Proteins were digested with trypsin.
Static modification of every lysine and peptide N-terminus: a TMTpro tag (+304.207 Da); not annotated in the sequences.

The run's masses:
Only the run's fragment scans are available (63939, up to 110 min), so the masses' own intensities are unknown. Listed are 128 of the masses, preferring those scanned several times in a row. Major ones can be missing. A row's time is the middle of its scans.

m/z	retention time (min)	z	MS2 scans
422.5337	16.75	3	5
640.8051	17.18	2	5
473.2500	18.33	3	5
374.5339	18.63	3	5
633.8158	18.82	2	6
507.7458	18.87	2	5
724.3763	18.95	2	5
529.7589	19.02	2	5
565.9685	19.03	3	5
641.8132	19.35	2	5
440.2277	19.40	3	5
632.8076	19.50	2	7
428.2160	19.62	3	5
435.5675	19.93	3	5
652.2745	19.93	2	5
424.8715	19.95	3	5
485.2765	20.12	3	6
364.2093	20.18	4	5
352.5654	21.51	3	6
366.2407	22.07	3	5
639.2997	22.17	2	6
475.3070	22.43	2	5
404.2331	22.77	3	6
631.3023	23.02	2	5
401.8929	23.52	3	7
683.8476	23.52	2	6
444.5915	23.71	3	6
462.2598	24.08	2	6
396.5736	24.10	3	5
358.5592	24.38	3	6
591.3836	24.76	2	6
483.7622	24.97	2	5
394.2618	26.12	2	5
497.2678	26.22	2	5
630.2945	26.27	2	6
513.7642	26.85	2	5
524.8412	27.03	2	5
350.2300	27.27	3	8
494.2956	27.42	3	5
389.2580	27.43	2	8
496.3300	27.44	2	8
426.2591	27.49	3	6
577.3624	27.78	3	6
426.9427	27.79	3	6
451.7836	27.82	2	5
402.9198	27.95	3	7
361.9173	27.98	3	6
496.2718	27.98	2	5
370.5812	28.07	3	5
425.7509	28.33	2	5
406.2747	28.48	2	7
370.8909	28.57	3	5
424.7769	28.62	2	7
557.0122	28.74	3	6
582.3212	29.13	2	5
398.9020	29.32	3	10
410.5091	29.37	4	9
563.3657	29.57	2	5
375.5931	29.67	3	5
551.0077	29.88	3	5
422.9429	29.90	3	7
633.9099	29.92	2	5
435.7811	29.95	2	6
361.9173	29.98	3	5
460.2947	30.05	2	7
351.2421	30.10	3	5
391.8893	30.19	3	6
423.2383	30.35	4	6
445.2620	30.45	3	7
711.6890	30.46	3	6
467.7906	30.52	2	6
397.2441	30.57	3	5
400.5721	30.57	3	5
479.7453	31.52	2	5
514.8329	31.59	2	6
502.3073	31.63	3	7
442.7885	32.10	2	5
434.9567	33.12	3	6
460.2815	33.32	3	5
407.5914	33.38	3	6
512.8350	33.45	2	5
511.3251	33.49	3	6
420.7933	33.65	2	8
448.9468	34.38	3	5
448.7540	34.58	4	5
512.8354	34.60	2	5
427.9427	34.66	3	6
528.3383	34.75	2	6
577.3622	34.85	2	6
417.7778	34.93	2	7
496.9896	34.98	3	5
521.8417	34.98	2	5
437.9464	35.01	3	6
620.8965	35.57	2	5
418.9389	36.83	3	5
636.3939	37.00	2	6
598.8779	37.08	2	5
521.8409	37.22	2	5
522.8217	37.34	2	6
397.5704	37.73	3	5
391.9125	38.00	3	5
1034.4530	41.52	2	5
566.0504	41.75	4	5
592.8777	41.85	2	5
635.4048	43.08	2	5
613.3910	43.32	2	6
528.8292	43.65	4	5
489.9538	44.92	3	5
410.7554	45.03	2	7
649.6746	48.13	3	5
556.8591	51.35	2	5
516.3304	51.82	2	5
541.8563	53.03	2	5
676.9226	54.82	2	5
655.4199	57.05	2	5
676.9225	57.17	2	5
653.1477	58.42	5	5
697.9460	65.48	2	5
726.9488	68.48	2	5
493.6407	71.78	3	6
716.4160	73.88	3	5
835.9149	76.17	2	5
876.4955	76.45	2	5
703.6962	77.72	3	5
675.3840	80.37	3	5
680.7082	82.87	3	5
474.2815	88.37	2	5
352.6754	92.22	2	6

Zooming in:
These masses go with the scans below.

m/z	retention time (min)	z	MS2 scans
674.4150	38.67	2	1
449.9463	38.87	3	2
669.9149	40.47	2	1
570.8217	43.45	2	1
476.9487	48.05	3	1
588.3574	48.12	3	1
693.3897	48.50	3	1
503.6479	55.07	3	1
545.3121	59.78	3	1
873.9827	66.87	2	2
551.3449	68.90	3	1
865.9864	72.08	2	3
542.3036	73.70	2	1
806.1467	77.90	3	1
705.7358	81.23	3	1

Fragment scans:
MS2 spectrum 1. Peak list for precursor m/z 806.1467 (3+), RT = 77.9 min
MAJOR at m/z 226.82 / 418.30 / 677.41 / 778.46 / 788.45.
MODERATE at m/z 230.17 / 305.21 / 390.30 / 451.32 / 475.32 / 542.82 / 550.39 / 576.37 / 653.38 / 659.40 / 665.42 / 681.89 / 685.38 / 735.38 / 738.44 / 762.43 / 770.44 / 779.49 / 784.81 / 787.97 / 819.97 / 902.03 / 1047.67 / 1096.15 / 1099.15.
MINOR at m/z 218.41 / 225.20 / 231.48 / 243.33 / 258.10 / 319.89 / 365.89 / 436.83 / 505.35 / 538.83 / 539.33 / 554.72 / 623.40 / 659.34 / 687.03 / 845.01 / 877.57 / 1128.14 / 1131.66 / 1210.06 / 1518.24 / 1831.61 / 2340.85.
Peak identities:
- y1 +K, 451.32
- y2 +V, 550.39
- y3 +D, 665.42
- y5 +VL, 877.57
- y7 +GL, 1047.67
- b4^2+, 542.82
- b7^2+ +GID, 685.38
- b9^2+ +GL, 770.44
- b10^2+ +V, 819.97
- precursor-CH4SO^3+, 784.81
- whole tag, 305.21
Possible identities:
1. KM[Oxidation]AEGIDGLVLDVK | 90%

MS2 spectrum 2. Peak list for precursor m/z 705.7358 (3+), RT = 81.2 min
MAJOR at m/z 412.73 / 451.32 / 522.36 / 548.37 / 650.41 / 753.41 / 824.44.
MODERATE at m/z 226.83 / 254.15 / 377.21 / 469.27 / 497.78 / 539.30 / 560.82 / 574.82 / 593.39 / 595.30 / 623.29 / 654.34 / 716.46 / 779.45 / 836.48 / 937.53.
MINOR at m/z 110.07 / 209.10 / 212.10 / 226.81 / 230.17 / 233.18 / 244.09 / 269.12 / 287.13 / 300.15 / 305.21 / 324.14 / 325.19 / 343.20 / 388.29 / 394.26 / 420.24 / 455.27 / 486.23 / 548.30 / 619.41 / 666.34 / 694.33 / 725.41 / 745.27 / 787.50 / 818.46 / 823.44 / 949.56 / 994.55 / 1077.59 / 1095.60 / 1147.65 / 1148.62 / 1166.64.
Peak identities:
- y1 +K, 451.32
- y2 +A, 522.36
- y3 +A, 593.39
- y4 +G, 650.41
- y5 +E, 779.45
- y6 +G, 836.48
- y7 +I, 949.56
- b1 +D, 420.24
- b3 +SF, 654.34
- b4 +V, 753.41
- b5 +A, 824.44
- b6 +I, 937.53
- b7 +G, 994.55
- b8 +T, 1095.60
- b9 +A, 1166.64
- y6-H2O, 818.46
- b8-H2O, 1077.59
- b9-H2O, 1148.62
- a4, 725.41
- internal-GEG, 244.09
- internal-IGE, 300.15
- internal-AIGT, 343.20
- whole tag, 305.21
Possible identities:
1. DSFVAIGTAIGEGAAK | 99%

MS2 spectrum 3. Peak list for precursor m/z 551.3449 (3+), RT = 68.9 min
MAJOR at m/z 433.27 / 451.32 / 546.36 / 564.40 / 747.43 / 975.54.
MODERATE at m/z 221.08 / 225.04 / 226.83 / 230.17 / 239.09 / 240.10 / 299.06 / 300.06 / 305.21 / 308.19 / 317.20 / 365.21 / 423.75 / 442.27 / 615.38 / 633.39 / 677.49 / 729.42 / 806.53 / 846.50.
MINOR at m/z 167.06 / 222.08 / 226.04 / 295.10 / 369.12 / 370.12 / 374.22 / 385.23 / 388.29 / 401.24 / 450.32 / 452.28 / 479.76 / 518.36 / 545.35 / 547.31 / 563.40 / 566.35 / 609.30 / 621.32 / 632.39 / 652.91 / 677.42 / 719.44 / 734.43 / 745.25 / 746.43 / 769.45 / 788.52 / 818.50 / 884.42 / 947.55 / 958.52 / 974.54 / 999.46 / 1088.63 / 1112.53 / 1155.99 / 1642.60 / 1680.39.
Peak identities:
- y1 +K, 451.32
- y2 +L, 564.40
- y3 +I, 677.49
- y4 +E, 806.53
- b1 +Q, 433.27
- b2 +I, 546.36
- b3 +S, 633.39
- b4 +N, 747.43
- b5 +V, 846.50
- b6 +E, 975.54
- b7 +I, 1088.63
- y4-H2O, 788.52
- b3-H2O, 615.38
- b4-H2O, 729.42
- b6-NH3, 958.52
- a2, 518.36
- a4, 719.44
- a5, 818.50
- a6, 947.55
- whole tag, 305.21
Possible identities:
1. QISNVEILK | 99%

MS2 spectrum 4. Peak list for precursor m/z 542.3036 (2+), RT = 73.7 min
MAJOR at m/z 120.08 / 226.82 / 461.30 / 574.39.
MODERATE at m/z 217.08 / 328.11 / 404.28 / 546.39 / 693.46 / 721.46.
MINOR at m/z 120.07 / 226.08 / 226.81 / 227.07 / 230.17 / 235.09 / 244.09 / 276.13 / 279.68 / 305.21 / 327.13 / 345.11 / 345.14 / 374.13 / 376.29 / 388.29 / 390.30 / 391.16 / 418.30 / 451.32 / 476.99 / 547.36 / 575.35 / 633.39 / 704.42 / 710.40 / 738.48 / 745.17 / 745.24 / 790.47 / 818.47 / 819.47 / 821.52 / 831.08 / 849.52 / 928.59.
Peak identities:
- y1 +T, 120.07
- y2 +D, 235.09
- b1 +V, 404.28
- b2 +G, 461.30
- b3 +L, 574.39
- b4 +F, 721.46
- b5 +Q, 849.52
- y2-H2O, 217.08
- y3-H2O, 345.14
- a1, 376.29
- a3, 546.39
- a4, 693.46
- a5, 821.52
- internal-QD, 244.09
- internal-FQ, 276.13
- internal-FQD, 391.16
- imm(F), 120.08
- whole tag, 305.21
Possible identities:
1. VGLFQDT | 99%

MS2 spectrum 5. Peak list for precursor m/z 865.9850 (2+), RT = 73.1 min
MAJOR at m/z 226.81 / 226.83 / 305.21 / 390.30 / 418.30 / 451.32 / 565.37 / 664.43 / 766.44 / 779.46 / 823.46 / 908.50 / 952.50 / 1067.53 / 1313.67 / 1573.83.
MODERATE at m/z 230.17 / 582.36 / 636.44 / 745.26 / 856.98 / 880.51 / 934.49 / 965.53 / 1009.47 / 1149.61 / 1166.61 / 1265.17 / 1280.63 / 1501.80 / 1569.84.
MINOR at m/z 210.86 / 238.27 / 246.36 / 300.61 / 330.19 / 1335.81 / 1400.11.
Peak identities:
- y1 +K, 451.32
- y2 +M, 582.36
- y4 +PS, 766.44
- y5 +G, 823.46
- y6 +E, 952.50
- y7 +D, 1067.53
- y8 +V, 1166.61
- y9 +F, 1313.67
- b1 +I, 418.30
- b2 +F, 565.37
- b3 +V, 664.43
- b4 +D, 779.46
- b5 +E, 908.50
- b6 +G, 965.53
- b8 +PS, 1149.61
- y6-H2O, 934.49
- a1, 390.30
- a3, 636.44
- a5, 880.51
- precursor-H2O^2+, 856.98
- whole tag, 305.21
Possible identities:
1. IFVDEGPSMK | 99%

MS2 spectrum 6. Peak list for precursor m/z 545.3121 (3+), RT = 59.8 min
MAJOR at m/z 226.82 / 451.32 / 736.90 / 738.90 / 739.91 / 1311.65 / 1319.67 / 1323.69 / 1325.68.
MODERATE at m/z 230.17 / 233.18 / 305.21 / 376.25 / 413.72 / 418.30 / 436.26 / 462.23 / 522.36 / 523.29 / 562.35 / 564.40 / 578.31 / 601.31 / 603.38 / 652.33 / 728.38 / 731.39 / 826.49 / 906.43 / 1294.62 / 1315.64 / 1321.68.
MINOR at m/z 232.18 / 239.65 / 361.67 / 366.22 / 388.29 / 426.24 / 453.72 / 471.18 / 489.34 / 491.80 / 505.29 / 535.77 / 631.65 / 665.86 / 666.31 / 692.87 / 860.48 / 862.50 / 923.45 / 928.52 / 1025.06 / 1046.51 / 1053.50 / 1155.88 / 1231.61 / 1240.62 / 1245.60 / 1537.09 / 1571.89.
Peak identities:
- y1 +K, 451.32
- y2 +L, 564.40
- y4 +DF, 826.49
- y5^2+ +R, 491.80
- b1 +M, 436.26
- b2 +S, 523.29
- b3 +E, 652.33
- b5 +RD, 923.45
- b5^2+, 462.23
- b6^2+ +F, 535.77
- b5-NH3, 906.43
- b5-NH3^2+, 453.72
- b6-NH3, 1053.50
- whole tag, 305.21
Possible identities:
1. MSERDFLK | 99%

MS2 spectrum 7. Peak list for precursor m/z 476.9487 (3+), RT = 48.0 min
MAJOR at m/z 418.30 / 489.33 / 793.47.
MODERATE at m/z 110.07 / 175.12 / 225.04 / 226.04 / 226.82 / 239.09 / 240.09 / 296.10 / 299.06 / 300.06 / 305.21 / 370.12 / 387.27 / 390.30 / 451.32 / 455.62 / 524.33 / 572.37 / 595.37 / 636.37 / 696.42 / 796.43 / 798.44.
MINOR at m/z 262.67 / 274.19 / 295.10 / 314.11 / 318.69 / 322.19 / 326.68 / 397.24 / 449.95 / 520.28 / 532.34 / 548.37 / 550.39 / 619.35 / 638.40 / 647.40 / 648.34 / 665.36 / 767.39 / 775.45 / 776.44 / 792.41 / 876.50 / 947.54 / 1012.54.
Peak identities:
- y1 +R, 175.12
- y2 +V, 274.19
- y3 +L, 387.27
- y4 +H, 524.33
- y4^2+, 262.67
- y5 +A, 595.37
- y6 +T, 696.42
- y7 +P, 793.47
- y7^2+, 397.24
- b1 +I, 418.30
- b2 +A, 489.33
- b3 +M[Oxidation], 636.37
- y7-H2O, 775.45
- y7-NH3, 776.44
- y8-CH4SO, 876.50
- y9-CH4SO, 947.54
- b3-CH4SO, 572.37
- a1, 390.30
- precursor-CH4SO^3+, 455.62
- internal-AHL, 322.19
- internal-PTAHL, 520.28
- internal-PTAHLV, 619.35
- imm(H), 110.07
- whole tag, 305.21
Possible identities:
1. IAM[Oxidation]PTAHLVR | 99%

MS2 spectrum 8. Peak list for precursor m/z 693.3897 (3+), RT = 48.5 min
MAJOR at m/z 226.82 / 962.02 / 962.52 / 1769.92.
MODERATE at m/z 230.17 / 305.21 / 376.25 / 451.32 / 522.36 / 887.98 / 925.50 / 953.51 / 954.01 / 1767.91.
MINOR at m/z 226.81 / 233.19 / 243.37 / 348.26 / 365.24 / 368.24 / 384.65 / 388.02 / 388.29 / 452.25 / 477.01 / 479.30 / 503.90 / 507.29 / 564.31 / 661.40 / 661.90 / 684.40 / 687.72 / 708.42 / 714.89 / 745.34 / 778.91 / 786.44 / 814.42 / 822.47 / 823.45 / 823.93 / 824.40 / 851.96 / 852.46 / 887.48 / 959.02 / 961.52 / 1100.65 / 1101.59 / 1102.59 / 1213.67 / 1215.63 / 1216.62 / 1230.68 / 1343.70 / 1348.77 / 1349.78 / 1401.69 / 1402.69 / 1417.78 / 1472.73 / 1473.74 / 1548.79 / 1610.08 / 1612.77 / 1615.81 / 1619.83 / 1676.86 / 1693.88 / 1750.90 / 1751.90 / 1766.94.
Peak identities:
- y1 +K, 451.32
- y2 +A, 522.36
- y4 +GE, 708.42
- y5 +N, 822.47
- y9^2+, 786.44
- y10^2+ +M, 851.96
- b1 +A, 376.25
- b2 +M, 507.29
- b3 +G, 564.31
- b5 +EM, 824.40
- b9^2+, 778.91
- b10^2+ +A, 814.42
- y7-H2O^2+, 684.40
- a1, 348.26
- a2, 479.30
- precursor-NH3^3+, 687.72
- whole tag, 305.21
- y10^2+ M+1, 852.46
Possible identities:
1. AMGEMKNGEAK | 99%

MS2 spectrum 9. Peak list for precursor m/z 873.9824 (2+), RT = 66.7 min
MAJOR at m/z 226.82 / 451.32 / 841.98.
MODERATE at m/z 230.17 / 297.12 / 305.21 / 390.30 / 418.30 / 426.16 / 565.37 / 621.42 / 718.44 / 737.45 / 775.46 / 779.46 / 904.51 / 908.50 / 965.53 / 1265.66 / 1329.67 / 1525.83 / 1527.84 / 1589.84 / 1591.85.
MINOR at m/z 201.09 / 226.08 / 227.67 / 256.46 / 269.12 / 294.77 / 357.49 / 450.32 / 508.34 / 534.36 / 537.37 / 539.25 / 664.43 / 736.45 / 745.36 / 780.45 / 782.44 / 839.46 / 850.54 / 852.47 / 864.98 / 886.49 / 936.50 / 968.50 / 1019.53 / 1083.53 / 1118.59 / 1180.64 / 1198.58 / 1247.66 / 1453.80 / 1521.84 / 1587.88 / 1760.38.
Against scan 5, this peptide measures about 15.99 Da heavier. Recurring here: scan 5's b1, b2, b3, b4, b5, b6 and y1. Shifted by that mass: scan 5's y4 to 782.44, y5 to 839.46, y6 to 968.50, y7 to 1083.53, y9 to 1329.67.
Peak identities:
- y1 +K, 451.32
- y4 +PSM[Oxidation], 782.44
- y5 +G, 839.46
- y6 +E, 968.50
- y7 +D, 1083.53
- y9 +FV, 1329.67
- b1 +I, 418.30
- b2 +F, 565.37
- b3 +V, 664.43
- b4 +D, 779.46
- b5 +E, 908.50
- b6 +G, 965.53
- y2-CH4SO, 534.36
- y4-CH4SO, 718.44
- y5-CH4SO, 775.46
- y6-CH4SO, 904.51
- y7-CH4SO, 1019.53
- y8-CH4SO, 1118.59
- y9-CH4SO, 1265.66
- a1, 390.30
- a2, 537.37
- precursor-CH4SO^2+, 841.98
- precursor-H2O^2+, 864.98
- whole tag, 305.21
Possible identities:
1. IFVDEGPSM[Oxidation]K | 99%

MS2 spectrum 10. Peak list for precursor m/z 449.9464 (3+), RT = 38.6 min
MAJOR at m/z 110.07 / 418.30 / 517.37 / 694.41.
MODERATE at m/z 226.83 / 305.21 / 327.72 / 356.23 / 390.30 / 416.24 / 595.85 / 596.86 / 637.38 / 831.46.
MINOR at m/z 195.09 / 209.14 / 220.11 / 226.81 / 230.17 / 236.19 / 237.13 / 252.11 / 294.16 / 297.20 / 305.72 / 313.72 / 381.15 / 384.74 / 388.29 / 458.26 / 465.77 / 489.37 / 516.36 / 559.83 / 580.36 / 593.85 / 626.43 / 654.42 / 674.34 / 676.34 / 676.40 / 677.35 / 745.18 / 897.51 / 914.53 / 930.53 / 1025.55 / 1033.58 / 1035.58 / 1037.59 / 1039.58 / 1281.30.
Peak identities:
- y2 +EK, 580.36
- y3 +G, 637.38
- y4 +G, 694.41
- y5 +H, 831.46
- y5^2+, 416.24
- y6 +V, 930.53
- y6^2+, 465.77
- b1 +I, 418.30
- b2 +V, 517.37
- b3 +H, 654.42
- b3^2+, 327.72
- b4^2+ +G, 356.23
- b5^2+ +G, 384.74
- b6 +E, 897.51
- y4-H2O, 676.40
- a1, 390.30
- a2, 489.37
- a3, 626.43
- internal-HG, 195.09
- internal-VH-CO, 209.14
- internal-VH, 237.13
- internal-HGG, 252.11
- internal-VHG, 294.16
- internal-HGGE, 381.15
- imm(H), 110.07
- whole tag, 305.21
Possible identities:
1. IVHGGEK | 99%

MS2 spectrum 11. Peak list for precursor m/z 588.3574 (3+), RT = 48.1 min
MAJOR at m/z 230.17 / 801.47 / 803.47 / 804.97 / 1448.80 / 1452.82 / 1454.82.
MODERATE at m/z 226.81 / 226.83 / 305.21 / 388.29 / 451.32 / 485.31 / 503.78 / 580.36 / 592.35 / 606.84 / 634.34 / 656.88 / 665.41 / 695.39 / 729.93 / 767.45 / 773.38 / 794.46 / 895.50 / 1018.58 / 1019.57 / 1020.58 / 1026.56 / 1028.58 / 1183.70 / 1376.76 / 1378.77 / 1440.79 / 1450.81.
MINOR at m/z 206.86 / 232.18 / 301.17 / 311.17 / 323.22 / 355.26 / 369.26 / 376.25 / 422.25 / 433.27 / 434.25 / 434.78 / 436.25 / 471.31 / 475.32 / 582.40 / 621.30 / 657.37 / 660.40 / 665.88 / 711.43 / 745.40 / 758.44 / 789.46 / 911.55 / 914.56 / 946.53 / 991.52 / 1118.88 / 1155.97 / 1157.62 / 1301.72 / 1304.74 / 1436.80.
Peak identities:
- y1 +K, 451.32
- y2 +E, 580.36
- y3 +D, 695.39
- y4 +V, 794.46
- y5 +T, 895.50
- y6 +M, 1026.56
- b1^2+ +K, 369.26
- b2^2+ +M, 434.78
- b3^2+ +T, 485.31
- b5 +VD, 1183.70
- b5^2+, 592.35
- b6^2+ +E, 656.88
- whole tag, 305.21
Possible identities:
1. KMTVDEK | 99%

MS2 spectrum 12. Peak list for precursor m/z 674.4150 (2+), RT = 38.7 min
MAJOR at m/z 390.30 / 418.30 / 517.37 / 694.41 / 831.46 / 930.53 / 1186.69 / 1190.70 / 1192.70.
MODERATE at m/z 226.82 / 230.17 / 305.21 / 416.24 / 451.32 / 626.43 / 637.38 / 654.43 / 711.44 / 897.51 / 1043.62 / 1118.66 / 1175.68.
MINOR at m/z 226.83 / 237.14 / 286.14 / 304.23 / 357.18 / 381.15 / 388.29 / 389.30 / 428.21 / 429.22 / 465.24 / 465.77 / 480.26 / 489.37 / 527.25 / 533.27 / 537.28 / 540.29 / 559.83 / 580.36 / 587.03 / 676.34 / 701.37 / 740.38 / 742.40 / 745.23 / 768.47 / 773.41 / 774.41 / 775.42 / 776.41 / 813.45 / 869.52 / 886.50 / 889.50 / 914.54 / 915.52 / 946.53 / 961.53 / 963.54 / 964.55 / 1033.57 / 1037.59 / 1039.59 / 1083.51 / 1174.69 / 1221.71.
The same neutral mass as scan 10, in a different charge state and at about the same time. The peaks in common include that scan's b6, y2, y3, y4, y5, y5^2+, y6 and y6^2+.
Peak identities:
- y1 +K, 451.32
- y2 +E, 580.36
- y3 +G, 637.38
- y4 +G, 694.41
- y5 +H, 831.46
- y5^2+, 416.24
- y6 +V, 930.53
- y6^2+, 465.77
- b1 +I, 418.30
- b2 +V, 517.37
- b3 +H, 654.43
- b4 +G, 711.44
- b5 +G, 768.47
- b6 +E, 897.51
- y5-H2O, 813.45
- a1, 390.30
- a2, 489.37
- a3, 626.43
- a6, 869.52
- internal-VH, 237.14
- internal-HGGE, 381.15
- whole tag, 305.21
Possible identities:
1. IVHGGEK | 99%

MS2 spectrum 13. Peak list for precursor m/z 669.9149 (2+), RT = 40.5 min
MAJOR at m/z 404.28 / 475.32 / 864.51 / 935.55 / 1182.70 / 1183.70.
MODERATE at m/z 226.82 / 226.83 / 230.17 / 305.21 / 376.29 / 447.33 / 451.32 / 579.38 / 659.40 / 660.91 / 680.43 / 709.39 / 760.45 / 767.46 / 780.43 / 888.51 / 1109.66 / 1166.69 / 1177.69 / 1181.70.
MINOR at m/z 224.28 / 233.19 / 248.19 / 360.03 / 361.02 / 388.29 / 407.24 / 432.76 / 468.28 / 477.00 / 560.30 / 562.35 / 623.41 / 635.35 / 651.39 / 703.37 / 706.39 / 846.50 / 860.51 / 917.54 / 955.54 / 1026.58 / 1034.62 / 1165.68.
Peak identities:
- y1 +K, 451.32
- y2 +Q, 579.38
- y3 +T, 680.43
- y4 +S, 767.46
- y5 +P, 864.51
- y5^2+, 432.76
- y6 +A, 935.55
- y6^2+, 468.28
- b1 +V, 404.28
- b2 +A, 475.32
- b4 +PS, 659.40
- b5 +T, 760.45
- b6 +Q, 888.51
- y2-NH3, 562.35
- y5-H2O, 846.50
- y6-H2O, 917.54
- a1, 376.29
- a2, 447.33
- a6, 860.51
- precursor-H2O^2+, 660.91
- whole tag, 305.21
Possible identities:
1. VAPSTQK | 99%

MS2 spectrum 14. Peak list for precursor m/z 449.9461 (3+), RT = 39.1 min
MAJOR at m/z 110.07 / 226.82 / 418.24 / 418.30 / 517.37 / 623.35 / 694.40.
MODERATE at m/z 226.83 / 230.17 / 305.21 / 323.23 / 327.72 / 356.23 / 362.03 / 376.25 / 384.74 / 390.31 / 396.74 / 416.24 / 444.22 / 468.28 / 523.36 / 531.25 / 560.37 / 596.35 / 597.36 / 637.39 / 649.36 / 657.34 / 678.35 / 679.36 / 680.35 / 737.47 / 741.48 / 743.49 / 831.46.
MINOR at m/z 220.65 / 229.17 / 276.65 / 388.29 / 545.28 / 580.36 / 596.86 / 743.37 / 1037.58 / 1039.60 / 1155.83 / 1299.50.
Same precursor as scan 10 and at about the same time. Shared peaks include scan 10's b3^2+, b4^2+, b5^2+, y2, y3, y4, y5 and y5^2+.
Peak identities:
- y2 +EK, 580.36
- y3 +G, 637.39
- y4 +G, 694.40
- y5 +H, 831.46
- y5^2+, 416.24
- b1 +I, 418.30
- b2 +V, 517.37
- b3^2+ +H, 327.72
- b4^2+ +G, 356.23
- b5^2+ +G, 384.74
- a1, 390.31
- imm(H), 110.07
- whole tag, 305.21
Possible identities:
1. IVHGGEK | 99%

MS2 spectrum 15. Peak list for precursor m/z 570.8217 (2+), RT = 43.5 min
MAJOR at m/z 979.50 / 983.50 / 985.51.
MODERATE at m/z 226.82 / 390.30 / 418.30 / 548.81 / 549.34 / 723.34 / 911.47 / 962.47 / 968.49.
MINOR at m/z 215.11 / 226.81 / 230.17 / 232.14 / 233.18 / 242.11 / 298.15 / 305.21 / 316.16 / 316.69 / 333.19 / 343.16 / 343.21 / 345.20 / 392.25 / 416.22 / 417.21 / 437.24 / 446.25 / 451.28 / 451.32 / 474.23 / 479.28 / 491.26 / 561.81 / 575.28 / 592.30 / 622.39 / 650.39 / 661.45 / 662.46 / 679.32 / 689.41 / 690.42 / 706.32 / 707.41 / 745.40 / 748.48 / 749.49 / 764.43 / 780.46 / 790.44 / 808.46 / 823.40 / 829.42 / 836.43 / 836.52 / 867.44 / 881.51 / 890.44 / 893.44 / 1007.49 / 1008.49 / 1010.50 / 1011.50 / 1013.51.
Peak identities:
- y2 +GR, 232.14
- y3 +T, 333.19
- y5 +GT, 491.26
- y6 +T, 592.30
- y7 +M, 723.34
- b1 +I, 418.30
- b2 +M, 549.34
- b3 +T, 650.39
- b4 +G, 707.41
- b5 +T, 808.46
- y2-NH3, 215.11
- y3-NH3, 316.16
- y4-H2O, 416.22
- y4-NH3, 417.21
- y5-NH3, 474.23
- y6-NH3, 575.28
- y7-NH3, 706.32
- b5-H2O, 790.44
- a1, 390.30
- a3, 622.39
- a5, 780.46
- precursor-H2O^2+, 561.81
- whole tag, 305.21
Possible identities:
1. IMTGTTGR | 99%

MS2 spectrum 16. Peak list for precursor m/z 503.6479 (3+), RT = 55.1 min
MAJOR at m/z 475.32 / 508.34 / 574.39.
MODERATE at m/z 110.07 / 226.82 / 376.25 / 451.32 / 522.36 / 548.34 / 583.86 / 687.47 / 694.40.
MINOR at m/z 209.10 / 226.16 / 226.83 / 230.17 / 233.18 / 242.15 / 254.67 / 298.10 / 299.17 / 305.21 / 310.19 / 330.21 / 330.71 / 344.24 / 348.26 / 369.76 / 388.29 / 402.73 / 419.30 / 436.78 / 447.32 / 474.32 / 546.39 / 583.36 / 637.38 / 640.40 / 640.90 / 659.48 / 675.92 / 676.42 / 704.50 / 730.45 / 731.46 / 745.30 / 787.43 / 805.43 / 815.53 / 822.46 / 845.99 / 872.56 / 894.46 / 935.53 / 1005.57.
Peak identities:
- y1 +K, 451.32
- y1^2+, 226.16
- y2 +G, 508.34
- y2^2+, 254.67
- y3 +E, 637.38
- y4 +G, 694.40
- y5 +Q, 822.46
- b1 +A, 376.25
- b2 +V, 475.32
- b3 +V, 574.39
- b4 +L, 687.47
- b5 +Q, 815.53
- b6 +G, 872.56
- y3-H2O^2+, 310.19
- y5-NH3, 805.43
- y5-H2O^2+, 402.73
- a1, 348.26
- a2, 447.32
- a3, 546.39
- a4, 659.48
- internal-LQ, 242.15
- internal-LQG, 299.17
- whole tag, 305.21
Possible identities:
1. AVVLQGEGK | 99%

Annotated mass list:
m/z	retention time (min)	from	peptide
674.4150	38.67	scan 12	IVHGGEK
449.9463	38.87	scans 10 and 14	IVHGGEK
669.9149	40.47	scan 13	VAPSTQK
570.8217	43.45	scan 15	IMTGTTGR
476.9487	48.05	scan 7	IAM[Oxidation]PTAHLVR
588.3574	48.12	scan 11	KMTVDEK
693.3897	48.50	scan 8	AMGEMKNGEAK
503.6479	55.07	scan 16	AVVLQGEGK
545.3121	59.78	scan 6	MSERDFLK
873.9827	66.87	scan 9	IFVDEGPSM[Oxidation]K
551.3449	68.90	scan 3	QISNVEILK
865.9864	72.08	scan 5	IFVDEGPSMK
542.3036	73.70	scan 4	VGLFQDT
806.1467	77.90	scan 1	KM[Oxidation]AEGIDGLVLDVK
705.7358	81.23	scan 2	DSFVAIGTAIGEGAAK